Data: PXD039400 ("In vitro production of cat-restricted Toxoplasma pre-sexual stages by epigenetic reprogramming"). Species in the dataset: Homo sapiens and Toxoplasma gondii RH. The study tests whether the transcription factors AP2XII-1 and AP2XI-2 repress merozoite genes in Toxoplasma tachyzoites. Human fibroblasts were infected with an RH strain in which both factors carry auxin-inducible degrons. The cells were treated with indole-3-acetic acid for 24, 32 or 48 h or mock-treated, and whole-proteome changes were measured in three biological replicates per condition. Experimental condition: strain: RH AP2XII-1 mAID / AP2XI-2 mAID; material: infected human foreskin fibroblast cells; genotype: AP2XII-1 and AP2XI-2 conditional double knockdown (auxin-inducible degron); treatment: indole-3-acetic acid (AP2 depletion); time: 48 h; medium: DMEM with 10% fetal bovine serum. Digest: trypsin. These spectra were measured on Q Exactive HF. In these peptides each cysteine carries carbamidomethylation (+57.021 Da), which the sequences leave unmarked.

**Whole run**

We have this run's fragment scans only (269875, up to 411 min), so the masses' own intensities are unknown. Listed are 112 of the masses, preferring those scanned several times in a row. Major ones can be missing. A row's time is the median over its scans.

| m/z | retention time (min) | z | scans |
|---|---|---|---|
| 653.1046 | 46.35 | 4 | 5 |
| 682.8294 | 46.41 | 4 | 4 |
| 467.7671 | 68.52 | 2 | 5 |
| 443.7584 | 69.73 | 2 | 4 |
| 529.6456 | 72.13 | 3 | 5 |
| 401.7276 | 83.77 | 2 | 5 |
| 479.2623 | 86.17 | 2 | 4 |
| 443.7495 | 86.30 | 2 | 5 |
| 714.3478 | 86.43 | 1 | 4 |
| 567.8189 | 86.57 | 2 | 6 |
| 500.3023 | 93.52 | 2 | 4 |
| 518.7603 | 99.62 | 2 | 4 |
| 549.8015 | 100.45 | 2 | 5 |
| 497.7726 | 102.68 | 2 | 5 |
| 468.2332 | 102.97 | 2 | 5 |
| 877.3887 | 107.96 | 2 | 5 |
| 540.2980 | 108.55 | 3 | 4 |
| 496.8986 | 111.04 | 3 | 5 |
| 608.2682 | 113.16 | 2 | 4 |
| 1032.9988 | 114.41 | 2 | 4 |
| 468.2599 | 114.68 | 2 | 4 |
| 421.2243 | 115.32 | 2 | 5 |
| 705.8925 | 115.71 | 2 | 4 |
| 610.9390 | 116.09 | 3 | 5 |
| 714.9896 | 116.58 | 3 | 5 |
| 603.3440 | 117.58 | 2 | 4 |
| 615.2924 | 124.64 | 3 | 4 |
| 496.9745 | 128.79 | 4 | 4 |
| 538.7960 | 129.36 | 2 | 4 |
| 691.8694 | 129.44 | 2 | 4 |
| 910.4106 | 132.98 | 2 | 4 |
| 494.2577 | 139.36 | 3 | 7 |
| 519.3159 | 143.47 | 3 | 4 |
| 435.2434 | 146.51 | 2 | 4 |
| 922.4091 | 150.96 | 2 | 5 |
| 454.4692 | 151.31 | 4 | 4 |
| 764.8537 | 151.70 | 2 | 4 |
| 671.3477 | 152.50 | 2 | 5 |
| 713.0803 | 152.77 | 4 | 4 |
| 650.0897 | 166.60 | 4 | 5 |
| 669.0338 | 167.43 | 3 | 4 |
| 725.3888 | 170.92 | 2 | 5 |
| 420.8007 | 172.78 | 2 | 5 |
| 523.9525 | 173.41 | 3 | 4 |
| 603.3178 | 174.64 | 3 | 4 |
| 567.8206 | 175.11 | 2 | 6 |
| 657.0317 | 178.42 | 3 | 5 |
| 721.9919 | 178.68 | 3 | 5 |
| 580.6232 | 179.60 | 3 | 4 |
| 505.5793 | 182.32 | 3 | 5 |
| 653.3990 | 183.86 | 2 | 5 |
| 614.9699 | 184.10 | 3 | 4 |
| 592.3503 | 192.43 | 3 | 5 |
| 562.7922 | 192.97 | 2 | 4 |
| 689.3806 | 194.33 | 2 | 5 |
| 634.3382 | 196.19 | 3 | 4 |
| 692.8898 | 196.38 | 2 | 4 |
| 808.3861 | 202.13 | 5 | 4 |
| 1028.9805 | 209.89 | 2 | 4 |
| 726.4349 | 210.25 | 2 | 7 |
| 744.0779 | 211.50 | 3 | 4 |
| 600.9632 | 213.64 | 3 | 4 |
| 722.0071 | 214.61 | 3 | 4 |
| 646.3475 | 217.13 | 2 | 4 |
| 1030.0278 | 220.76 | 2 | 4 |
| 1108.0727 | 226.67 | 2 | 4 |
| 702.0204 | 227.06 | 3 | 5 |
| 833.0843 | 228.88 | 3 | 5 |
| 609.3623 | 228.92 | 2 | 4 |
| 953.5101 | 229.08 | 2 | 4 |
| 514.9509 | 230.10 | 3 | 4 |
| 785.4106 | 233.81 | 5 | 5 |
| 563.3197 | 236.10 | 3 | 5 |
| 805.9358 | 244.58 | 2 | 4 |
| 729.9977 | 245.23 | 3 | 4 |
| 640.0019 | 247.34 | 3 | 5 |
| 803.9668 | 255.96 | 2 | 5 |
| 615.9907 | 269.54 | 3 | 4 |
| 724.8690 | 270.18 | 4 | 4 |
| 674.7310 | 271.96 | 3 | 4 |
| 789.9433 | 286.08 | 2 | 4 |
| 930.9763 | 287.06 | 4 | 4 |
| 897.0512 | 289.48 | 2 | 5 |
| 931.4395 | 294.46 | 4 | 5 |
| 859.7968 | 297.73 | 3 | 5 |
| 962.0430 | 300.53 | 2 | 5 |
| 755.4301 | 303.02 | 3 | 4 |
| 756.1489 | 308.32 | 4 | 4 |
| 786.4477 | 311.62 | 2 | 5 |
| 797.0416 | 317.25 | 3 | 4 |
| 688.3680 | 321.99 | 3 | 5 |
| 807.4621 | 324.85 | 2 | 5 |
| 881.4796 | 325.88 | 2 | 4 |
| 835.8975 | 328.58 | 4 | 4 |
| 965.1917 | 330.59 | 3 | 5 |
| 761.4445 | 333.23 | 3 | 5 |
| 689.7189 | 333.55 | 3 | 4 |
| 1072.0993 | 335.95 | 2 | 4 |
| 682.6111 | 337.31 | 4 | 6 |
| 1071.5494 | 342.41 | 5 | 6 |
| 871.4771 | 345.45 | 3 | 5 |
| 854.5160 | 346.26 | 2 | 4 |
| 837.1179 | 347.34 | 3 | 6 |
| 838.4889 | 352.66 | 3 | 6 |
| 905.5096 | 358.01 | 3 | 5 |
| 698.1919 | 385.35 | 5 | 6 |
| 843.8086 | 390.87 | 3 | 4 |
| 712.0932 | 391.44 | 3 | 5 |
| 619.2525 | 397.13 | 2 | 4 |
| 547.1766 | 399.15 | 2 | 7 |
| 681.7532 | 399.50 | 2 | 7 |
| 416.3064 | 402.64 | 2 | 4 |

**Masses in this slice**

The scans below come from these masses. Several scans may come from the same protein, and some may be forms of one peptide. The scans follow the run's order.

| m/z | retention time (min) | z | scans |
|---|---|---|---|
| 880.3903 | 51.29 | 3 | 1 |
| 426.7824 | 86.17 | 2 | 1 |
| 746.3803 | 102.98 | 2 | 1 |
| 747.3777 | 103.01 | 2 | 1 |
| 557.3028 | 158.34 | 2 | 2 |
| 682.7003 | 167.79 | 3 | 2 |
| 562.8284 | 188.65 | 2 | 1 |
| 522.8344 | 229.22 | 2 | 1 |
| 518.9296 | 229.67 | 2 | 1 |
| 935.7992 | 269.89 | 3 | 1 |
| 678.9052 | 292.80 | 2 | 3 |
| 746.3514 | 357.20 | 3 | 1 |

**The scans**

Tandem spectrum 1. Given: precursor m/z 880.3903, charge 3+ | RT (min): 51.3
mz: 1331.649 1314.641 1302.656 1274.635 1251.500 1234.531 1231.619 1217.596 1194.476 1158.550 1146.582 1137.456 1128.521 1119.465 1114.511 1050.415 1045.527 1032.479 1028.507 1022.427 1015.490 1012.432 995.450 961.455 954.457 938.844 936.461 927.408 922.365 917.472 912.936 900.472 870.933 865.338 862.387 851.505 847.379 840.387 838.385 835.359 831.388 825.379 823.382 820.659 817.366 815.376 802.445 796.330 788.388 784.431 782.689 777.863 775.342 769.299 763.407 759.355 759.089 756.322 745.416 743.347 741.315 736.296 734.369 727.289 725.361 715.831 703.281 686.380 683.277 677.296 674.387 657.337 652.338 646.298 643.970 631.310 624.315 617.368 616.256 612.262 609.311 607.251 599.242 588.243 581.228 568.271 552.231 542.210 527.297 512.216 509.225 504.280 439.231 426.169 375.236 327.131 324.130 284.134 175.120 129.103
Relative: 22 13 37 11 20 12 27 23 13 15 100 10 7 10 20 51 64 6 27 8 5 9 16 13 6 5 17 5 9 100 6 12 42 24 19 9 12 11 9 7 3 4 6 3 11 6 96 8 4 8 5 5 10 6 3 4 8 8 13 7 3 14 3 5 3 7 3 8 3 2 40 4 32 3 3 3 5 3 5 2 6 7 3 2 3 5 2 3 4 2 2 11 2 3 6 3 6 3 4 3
First choice: DAHPGEEEGQSGGGGGATQDGAGLETVR
Conf.: 99%
Protein: UBA/TS-N domain-containing protein (TGRH88_076310, A0A7J6K4S8, Toxoplasma gondii)
Assignments: 175.120 -> y1, 375.236 -> y3, 504.280 -> y4, 617.368 -> y5, 674.387 -> y6, 745.416 -> y7, 802.445 -> y8, 917.472 -> y9, 1045.527 -> y10, 1146.582 -> y11, 1217.596 -> y12, 609.311 -> y12 2+, 1274.635 -> y13, 1331.649 -> y14, 324.130 -> b3, 607.251 -> b6, 736.296 -> b7, 865.338 -> b8, 922.365 -> b9, 1050.415 -> b10, 1137.456 -> b11, 1194.476 -> b12, 1251.500 -> b13, 683.277 -> b15 2+, 784.431 -> y8-H2O, 1028.507 -> y10-NH3, 1314.641 -> y14-NH3, 657.337 -> y14-H2O 2+, 743.347 -> y17-NH3 2+, 1022.427 -> a10, 542.210 -> internal PGEEE

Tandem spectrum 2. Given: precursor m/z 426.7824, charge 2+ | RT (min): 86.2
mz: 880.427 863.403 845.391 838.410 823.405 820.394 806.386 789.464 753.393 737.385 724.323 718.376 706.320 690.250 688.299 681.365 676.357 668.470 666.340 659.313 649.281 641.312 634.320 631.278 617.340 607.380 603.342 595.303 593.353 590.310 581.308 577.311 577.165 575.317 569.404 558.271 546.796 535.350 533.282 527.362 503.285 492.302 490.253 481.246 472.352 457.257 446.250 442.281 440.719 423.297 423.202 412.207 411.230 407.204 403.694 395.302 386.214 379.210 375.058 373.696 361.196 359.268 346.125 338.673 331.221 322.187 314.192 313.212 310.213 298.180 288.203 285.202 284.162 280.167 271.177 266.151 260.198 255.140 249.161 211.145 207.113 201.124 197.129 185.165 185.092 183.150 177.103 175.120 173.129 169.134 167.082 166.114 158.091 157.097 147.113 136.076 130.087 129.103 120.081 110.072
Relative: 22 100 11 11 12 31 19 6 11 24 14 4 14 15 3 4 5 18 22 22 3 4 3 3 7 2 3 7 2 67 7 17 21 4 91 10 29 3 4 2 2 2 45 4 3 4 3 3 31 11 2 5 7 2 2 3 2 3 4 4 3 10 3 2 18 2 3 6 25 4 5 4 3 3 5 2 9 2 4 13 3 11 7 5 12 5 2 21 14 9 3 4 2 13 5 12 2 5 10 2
First choice: SPVPLVLK
Conf.: 99%
Protein: UBA/TS-N domain-containing protein (TGRH88_076310, A0A7J6K4S8, Toxoplasma gondii)
Assignments: 147.113 -> y1, 260.198 -> y2, 359.268 -> y3, 472.352 -> y4, 569.404 -> y5, 285.202 -> y5 2+, 668.470 -> y6, 185.092 -> b2, 284.162 -> b3, 129.103 -> y1-H2O, 130.087 -> y1-NH3, 167.082 -> b2-H2O, 266.151 -> b3-H2O, 157.097 -> a2

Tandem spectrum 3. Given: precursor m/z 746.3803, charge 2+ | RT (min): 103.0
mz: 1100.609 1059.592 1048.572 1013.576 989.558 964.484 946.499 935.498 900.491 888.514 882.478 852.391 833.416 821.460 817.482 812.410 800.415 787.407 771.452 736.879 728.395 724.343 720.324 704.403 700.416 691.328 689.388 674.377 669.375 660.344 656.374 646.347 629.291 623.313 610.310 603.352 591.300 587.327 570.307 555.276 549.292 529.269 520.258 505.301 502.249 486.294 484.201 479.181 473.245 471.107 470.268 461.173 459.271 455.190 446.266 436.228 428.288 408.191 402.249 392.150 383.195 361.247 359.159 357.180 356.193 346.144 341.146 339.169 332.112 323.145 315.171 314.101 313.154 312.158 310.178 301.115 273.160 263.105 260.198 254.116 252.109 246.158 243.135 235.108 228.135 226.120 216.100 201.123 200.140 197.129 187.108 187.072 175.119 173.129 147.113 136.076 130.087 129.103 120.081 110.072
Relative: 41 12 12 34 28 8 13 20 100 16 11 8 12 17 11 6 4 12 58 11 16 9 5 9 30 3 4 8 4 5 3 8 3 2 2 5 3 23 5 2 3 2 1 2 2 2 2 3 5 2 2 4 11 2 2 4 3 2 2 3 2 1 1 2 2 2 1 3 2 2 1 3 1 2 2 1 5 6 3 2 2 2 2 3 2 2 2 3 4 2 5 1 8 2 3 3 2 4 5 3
First choice: FDESLEALQGGVAR
Conf.: 99%
Protein: UBA/TS-N domain-containing protein (TGRH88_076310, A0A7J6K4S8, Toxoplasma gondii)
Assignments: 175.119 -> y1, 246.158 -> y2, 402.249 -> y4, 459.271 -> y5, 587.327 -> y6, 700.416 -> y7, 771.452 -> y8, 900.491 -> y9, 1013.576 -> y10, 1100.609 -> y11, 263.105 -> b2, 392.150 -> b3, 479.181 -> b4, 570.307 -> y6-NH3, 882.478 -> y9-H2O, 461.173 -> b4-H2O, 235.108 -> a2, 173.129 -> internal SL-CO, 201.123 -> internal SL, 228.135 -> internal GVA, 243.135 -> internal LE, 314.101 -> internal DES-H2O, 332.112 -> internal DES, 356.193 -> internal LQGG, 120.081 -> immonium F

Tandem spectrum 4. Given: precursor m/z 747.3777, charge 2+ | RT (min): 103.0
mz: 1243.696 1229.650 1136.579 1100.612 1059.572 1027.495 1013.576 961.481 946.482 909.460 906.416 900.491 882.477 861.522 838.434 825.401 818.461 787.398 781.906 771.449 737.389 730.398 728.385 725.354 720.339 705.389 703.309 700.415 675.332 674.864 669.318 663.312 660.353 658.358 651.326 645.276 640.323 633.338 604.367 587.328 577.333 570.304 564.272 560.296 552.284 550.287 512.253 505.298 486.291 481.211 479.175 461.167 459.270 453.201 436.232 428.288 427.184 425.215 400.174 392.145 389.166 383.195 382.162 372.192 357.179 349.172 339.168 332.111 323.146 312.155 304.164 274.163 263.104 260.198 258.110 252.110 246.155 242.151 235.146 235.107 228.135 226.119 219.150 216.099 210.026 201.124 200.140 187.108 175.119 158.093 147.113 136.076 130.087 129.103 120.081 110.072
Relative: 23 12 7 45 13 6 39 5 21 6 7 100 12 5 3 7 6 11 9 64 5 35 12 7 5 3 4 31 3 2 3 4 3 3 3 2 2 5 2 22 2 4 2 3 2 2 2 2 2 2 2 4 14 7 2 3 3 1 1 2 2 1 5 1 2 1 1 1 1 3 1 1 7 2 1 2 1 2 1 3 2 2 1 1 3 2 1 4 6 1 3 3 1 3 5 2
First choice: FDESLEALQGGVAR at M+2
Conf.: 99%
Protein: UBA/TS-N domain-containing protein (TGRH88_076310, A0A7J6K4S8, Toxoplasma gondii)
Assignments: 175.119 -> y1, 246.155 -> y2, 459.270 -> y5, 587.328 -> y6, 700.415 -> y7, 771.449 -> y8, 900.491 -> y9, 1013.576 -> y10, 1100.612 -> y11, 1229.650 -> y12, 263.104 -> b2, 392.145 -> b3, 479.175 -> b4, 158.093 -> y1-NH3, 570.304 -> y6-NH3, 882.477 -> y9-H2O, 461.167 -> b4-H2O, 235.107 -> a2, 201.124 -> internal SL, 228.135 -> internal GVA, 242.151 -> internal LQ, 332.111 -> internal DES, 120.081 -> immonium F

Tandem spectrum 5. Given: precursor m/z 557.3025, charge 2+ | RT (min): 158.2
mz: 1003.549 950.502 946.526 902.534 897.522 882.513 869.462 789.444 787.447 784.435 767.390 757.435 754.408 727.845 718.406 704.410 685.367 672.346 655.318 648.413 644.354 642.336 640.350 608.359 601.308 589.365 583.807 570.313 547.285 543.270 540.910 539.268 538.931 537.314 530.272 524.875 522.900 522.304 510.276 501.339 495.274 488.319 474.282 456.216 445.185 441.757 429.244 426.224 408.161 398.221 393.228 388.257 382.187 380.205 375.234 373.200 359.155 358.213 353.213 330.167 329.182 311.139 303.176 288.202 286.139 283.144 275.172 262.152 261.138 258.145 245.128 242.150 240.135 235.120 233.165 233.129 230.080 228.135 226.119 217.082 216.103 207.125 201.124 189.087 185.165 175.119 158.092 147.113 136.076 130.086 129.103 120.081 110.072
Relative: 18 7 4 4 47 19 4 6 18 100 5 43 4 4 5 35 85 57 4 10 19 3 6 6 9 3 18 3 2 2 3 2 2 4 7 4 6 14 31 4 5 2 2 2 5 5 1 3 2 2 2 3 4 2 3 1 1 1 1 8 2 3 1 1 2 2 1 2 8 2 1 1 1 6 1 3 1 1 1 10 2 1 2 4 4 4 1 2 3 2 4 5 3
First choice: SELVYFLSR
Conf.: 99%
Protein: UBA/TS-N domain-containing protein (TGRH88_076310, A0A7J6K4S8, Toxoplasma gondii)
Assignments: 175.119 -> y1, 262.152 -> y2, 375.234 -> y3, 522.304 -> y4, 685.367 -> y5, 784.435 -> y6, 897.522 -> y7, 217.082 -> b2, 330.167 -> b3, 158.092 -> y1-NH3, 245.128 -> y2-NH3, 358.213 -> y3-NH3, 189.087 -> a2, 120.081 -> immonium F, 136.076 -> immonium Y
Likely co-fragmented peptide: RPFEAAIPHFILQK/3 at m/z 556.32, with 147.113 -> y1, 275.172 -> y2, 388.257 -> y3, 501.339 -> y4, 530.272 -> b4, 601.308 -> b5, 648.413 -> y5, 672.346 -> b6

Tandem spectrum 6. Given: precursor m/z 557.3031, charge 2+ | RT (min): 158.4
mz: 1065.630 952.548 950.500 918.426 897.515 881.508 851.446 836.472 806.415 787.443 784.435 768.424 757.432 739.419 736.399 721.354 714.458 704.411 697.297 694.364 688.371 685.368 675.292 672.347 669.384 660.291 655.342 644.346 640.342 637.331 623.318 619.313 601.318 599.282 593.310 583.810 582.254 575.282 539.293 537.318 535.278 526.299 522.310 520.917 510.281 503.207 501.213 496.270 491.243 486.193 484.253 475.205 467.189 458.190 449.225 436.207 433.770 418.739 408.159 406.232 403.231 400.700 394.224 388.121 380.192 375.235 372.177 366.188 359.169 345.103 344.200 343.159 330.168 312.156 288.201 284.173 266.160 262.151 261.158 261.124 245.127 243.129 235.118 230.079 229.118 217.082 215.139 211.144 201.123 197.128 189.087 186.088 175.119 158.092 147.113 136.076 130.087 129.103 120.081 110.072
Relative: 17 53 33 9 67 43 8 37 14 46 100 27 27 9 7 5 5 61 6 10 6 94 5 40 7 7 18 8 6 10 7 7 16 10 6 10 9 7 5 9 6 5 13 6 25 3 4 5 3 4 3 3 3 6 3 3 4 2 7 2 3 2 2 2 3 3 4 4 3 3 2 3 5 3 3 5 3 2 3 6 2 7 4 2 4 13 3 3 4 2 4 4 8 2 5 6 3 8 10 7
Same precursor as scan 5 and at about the same time. Recurring here: that scan's b2, b3, y1, y2, y3, y5, y6 and y7.
First choice: SELVYFLSR
Conf.: 99%
Protein: UBA/TS-N domain-containing protein (TGRH88_076310, A0A7J6K4S8, Toxoplasma gondii)
Assignments: 175.119 -> y1, 262.151 -> y2, 375.235 -> y3, 685.368 -> y5, 784.435 -> y6, 897.515 -> y7, 217.082 -> b2, 330.168 -> b3, 158.092 -> y1-NH3, 245.127 -> y2-NH3, 312.156 -> b3-H2O, 721.354 -> b6-H2O, 189.087 -> a2, 120.081 -> immonium F, 136.076 -> immonium Y

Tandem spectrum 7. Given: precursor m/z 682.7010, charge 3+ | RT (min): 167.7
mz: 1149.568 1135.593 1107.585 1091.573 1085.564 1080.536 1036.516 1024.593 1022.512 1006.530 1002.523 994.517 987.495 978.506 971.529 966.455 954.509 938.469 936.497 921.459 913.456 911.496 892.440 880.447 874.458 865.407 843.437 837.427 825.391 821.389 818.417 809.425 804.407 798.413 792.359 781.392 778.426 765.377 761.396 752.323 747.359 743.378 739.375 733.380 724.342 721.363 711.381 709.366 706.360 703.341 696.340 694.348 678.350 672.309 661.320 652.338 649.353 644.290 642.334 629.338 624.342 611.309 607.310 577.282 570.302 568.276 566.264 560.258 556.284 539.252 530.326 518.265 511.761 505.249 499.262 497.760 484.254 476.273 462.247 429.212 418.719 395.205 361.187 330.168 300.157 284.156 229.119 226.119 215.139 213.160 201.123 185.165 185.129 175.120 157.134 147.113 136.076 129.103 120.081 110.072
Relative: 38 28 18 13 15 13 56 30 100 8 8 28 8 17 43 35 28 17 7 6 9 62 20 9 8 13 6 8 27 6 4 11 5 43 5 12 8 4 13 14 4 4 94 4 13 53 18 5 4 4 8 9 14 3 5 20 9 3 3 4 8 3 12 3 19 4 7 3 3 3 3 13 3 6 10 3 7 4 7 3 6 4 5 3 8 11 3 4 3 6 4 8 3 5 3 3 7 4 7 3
First choice: RPETPASPWLLDLASQHK
Conf.: 99%
Protein: UBA/TS-N domain-containing protein (TGRH88_076310, A0A7J6K4S8, Toxoplasma gondii)
Assignments: 147.113 -> y1, 499.262 -> y4, 570.302 -> y5, 798.413 -> y7, 911.496 -> y8, 1024.593 -> y9, 484.254 -> b4, 652.338 -> b6, 739.375 -> b7, 418.719 -> b8 2+, 1022.512 -> b9, 511.761 -> b9 2+, 1135.593 -> b10, 129.103 -> y1-H2O, 395.205 -> y3-NH3, 781.392 -> y7-NH3, 936.497 -> y17-H2O 2+, 721.363 -> b7-H2O, 361.187 -> b7-H2O 2+, 818.417 -> b8-H2O, 809.425 -> b15-NH3 2+, 711.381 -> a7, 994.517 -> a9, 157.134 -> internal LA-CO, 185.129 -> internal LA, 201.123 -> internal LD-CO, 229.119 -> internal LD, 300.157 -> internal DLA, 110.072 -> immonium H

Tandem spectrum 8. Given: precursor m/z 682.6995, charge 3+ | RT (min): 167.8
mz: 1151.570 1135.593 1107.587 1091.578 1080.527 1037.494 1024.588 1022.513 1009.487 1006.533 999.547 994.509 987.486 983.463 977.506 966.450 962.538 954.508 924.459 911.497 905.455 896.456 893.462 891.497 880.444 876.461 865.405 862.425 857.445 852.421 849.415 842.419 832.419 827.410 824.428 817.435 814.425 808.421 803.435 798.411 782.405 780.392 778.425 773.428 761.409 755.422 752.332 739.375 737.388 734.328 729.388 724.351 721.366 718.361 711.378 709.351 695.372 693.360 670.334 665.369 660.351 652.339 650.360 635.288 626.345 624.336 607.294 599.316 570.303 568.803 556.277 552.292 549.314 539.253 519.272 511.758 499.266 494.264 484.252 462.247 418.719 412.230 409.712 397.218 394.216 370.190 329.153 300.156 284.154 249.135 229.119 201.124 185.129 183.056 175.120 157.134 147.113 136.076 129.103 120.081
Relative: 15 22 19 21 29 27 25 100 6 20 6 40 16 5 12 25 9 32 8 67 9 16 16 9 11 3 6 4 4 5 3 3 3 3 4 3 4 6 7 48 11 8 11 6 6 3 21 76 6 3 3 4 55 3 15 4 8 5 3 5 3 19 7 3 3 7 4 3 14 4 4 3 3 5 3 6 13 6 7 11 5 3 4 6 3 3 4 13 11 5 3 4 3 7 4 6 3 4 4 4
The same precursor as scan 7 and at about the same time. Recurring here: that scan's b9 2+, b10, y1, y4, y5, y7, y8 and y9.
First choice: RPETPASPWLLDLASQHK
Conf.: 99%
Protein: UBA/TS-N domain-containing protein (TGRH88_076310, A0A7J6K4S8, Toxoplasma gondii)
Assignments: 147.113 -> y1, 412.230 -> y3, 499.266 -> y4, 570.303 -> y5, 798.411 -> y7, 911.497 -> y8, 1024.588 -> y9, 484.252 -> b4, 652.339 -> b6, 739.375 -> b7, 370.190 -> b7 2+, 418.719 -> b8 2+, 1022.513 -> b9, 511.758 -> b9 2+, 1135.593 -> b10, 129.103 -> y1-H2O, 552.292 -> y5-H2O, 665.369 -> y6-H2O, 780.392 -> y7-H2O, 721.366 -> b7-H2O, 409.712 -> b8-H2O 2+, 711.378 -> a7, 994.509 -> a9, 157.134 -> internal LA-CO, 185.129 -> internal LA, 201.124 -> internal LD-CO, 229.119 -> internal LD, 300.156 -> internal DLA

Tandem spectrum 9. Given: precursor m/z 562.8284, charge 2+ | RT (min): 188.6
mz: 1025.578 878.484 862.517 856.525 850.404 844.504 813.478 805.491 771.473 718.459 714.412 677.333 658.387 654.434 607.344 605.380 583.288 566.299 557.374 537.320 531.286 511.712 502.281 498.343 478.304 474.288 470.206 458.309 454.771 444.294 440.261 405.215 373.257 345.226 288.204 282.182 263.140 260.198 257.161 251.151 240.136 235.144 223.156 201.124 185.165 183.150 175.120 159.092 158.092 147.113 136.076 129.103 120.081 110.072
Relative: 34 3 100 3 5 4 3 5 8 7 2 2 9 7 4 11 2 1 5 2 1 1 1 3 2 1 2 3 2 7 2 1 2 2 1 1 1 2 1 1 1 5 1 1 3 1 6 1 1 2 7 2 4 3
First choice: VYGSLFLGLR
Conf.: 99%
Protein: UBA/TS-N domain-containing protein (TGRH88_076310, A0A7J6K4S8, Toxoplasma gondii)
Assignments: 175.120 -> y1, 288.204 -> y2, 345.226 -> y3, 458.309 -> y4, 605.380 -> y5, 718.459 -> y6, 805.491 -> y7, 862.517 -> y8, 1025.578 -> y9, 263.140 -> b2, 158.092 -> y1-NH3, 844.504 -> y8-H2O, 235.144 -> a2, 201.124 -> internal SL, 405.215 -> internal GSLF, 120.081 -> immonium F, 136.076 -> immonium Y

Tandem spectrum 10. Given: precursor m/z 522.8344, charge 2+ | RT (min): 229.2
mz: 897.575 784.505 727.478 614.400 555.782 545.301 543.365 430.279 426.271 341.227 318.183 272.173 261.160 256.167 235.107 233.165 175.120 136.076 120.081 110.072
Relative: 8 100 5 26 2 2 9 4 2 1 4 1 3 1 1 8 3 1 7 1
First choice: FLGLALALAR
Conf.: 99%
Protein: UBA/TS-N domain-containing protein (TGRH88_076310, A0A7J6K4S8, Toxoplasma gondii)
Assignments: 175.120 -> y1, 430.279 -> y4, 543.365 -> y5, 614.400 -> y6, 727.478 -> y7, 784.505 -> y8, 261.160 -> b2, 318.183 -> b3, 341.227 -> y3-H2O, 233.165 -> a2, 256.167 -> internal ALA, 120.081 -> immonium F

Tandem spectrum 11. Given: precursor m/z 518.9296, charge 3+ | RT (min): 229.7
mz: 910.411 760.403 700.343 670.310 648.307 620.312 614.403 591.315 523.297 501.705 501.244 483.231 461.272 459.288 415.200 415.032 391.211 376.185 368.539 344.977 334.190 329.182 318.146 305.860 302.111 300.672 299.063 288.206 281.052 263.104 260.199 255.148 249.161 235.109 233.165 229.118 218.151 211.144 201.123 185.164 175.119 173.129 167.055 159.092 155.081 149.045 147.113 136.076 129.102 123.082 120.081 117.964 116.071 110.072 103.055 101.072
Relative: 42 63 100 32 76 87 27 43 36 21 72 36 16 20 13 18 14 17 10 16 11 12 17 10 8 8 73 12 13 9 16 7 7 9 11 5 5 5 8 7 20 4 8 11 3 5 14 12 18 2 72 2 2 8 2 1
First choice: RDAASFFDWLQAK
Conf.: 99%
Protein: UBA/TS-N domain-containing protein (TGRH88_076310, A0A7J6K4S8, Toxoplasma gondii)
Assignments: 147.113 -> y1, 218.151 -> y2, 459.288 -> y4, 760.403 -> y6, 501.244 -> b5, 648.307 -> b6, 910.411 -> b8, 129.102 -> y1-H2O, 201.123 -> y2-NH3, 329.182 -> y3-NH3, 483.231 -> b5-H2O, 415.200 -> internal DWL, 101.072 -> immonium Q, 120.081 -> immonium F, 159.092 -> immonium W

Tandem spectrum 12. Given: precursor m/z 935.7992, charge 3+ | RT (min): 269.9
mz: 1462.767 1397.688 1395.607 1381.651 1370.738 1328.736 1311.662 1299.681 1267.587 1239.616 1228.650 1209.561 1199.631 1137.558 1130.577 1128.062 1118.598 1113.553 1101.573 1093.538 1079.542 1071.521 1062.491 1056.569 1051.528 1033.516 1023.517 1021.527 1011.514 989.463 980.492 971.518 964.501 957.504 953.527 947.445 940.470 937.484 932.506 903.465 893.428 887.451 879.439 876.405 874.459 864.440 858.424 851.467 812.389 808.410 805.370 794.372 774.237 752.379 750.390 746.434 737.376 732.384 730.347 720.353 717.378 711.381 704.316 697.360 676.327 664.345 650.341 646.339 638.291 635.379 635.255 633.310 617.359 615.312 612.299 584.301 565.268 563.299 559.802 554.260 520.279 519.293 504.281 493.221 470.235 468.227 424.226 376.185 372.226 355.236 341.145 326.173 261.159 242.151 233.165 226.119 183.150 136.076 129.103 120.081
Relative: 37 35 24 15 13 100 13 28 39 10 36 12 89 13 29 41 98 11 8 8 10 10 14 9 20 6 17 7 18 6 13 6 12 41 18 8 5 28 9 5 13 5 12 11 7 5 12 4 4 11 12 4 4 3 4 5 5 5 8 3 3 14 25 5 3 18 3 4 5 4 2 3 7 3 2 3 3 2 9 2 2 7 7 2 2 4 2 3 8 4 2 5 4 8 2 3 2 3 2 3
First choice: THSAAPVPPLPDLLGEFDAATPGGASCR at M+1
Conf.: 70%
Protein: UBA/TS-N domain-containing protein (TGRH88_076310, A0A7J6K4S8, Toxoplasma gondii), if the peptide is right
Assignments: 493.221 -> y4, 704.316 -> y7, 805.370 -> y8, 876.405 -> y9, 947.445 -> y10, 1209.561 -> y12, 1395.607 -> y14, 468.227 -> b5, 565.268 -> b6, 664.345 -> b7, 971.518 -> b10, 1128.062 -> b23 2+, 1062.491 -> y21-NH3 2+, 646.339 -> b7-H2O, 953.527 -> b10-H2O, 120.081 -> immonium F

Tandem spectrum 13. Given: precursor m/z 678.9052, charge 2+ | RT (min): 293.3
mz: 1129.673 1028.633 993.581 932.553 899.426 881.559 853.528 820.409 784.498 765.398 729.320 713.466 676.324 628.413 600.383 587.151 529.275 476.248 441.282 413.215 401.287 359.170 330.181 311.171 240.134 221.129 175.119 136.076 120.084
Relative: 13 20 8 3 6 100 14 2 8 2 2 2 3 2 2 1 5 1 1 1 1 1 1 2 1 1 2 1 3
First choice: AGVTFPALAQLLR
Conf.: 99%
Protein: UBA/TS-N domain-containing protein (TGRH88_076310, A0A7J6K4S8, Toxoplasma gondii)
Assignments: 175.119 -> y1, 401.287 -> y3, 600.383 -> y5, 713.466 -> y6, 784.498 -> y7, 881.559 -> y8, 441.282 -> y8 2+, 1028.633 -> y9, 1129.673 -> y10, 476.248 -> b5, 311.171 -> b4-H2O
Likely co-fragmented peptide: YLHDAEVAVAGLGPLFGM(ox)PQLINLR/4 at m/z 678.37, with 628.413 -> y5, 729.320 -> b6, 853.528 -> y7, 899.426 -> b8

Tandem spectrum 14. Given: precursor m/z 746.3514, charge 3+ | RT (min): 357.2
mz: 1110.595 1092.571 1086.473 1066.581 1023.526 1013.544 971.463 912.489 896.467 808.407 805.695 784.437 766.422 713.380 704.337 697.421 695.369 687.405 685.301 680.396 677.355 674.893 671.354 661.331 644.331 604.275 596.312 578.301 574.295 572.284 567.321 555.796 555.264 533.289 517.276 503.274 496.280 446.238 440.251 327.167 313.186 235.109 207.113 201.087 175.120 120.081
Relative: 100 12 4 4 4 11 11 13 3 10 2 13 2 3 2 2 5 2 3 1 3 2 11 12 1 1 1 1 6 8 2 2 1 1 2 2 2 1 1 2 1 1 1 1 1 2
First choice: SFFSLPETLEDYFSGAAAER
Conf.: 90%
Protein: UBA/TS-N domain-containing protein (TGRH88_076310, A0A7J6K4S8, Toxoplasma gondii)
Assignments: 175.120 -> y1, 446.238 -> y4, 517.276 -> y5, 574.295 -> y6, 661.331 -> y7, 808.407 -> y8, 971.463 -> y9, 235.109 -> b2, 207.113 -> a2, 120.081 -> immonium F
Likely co-fragmented peptide: EALAQTVLAEVPTQLVSYFR/3 at m/z 745.74, with 201.087 -> b2, 572.284 -> y4, 671.354 -> y5, 784.437 -> y6, 1013.544 -> y8, 1110.595 -> y9

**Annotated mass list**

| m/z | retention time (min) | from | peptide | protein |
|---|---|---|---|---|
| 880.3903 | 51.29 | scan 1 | DAHPGEEEGQSGGGGGATQDGAGLETVR | UBA/TS-N domain-containing protein (A0A7J6K4S8) |
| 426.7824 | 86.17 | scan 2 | SPVPLVLK | UBA/TS-N domain-containing protein (A0A7J6K4S8) |
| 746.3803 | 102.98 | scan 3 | FDESLEALQGGVAR | UBA/TS-N domain-containing protein (A0A7J6K4S8) |
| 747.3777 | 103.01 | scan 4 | FDESLEALQGGVAR at M+2 | UBA/TS-N domain-containing protein (A0A7J6K4S8) |
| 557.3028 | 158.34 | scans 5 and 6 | SELVYFLSR | UBA/TS-N domain-containing protein (A0A7J6K4S8) |
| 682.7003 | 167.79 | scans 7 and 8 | RPETPASPWLLDLASQHK | UBA/TS-N domain-containing protein (A0A7J6K4S8) |
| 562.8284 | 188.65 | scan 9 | VYGSLFLGLR | UBA/TS-N domain-containing protein (A0A7J6K4S8) |
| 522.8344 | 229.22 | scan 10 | FLGLALALAR | UBA/TS-N domain-containing protein (A0A7J6K4S8) |
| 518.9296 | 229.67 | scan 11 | RDAASFFDWLQAK | UBA/TS-N domain-containing protein (A0A7J6K4S8) |
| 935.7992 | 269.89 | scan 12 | THSAAPVPPLPDLLGEFDAATPGGASCR at M+1 (uncertain) | UBA/TS-N domain-containing protein (A0A7J6K4S8), if the peptide is right |
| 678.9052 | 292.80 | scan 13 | AGVTFPALAQLLR | UBA/TS-N domain-containing protein (A0A7J6K4S8) |
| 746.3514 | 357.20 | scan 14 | SFFSLPETLEDYFSGAAAER | UBA/TS-N domain-containing protein (A0A7J6K4S8) |

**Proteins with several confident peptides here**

- Scans 1, 2, 3, 4, 5, 6, 7, 8, 9, 10, 11, 13 and 14: 10 peptides of UBA/TS-N domain-containing protein (TGRH88_076310, A0A7J6K4S8, Toxoplasma gondii). These scans cover residues 18-26, 53-66, 434-461, 1199-1211, 1229-1238, 1370-1382, 1482-1499, 1531-1538, 1608-1627 and 1794-1803 of its 1865 residues. Scan 12 may belong here too.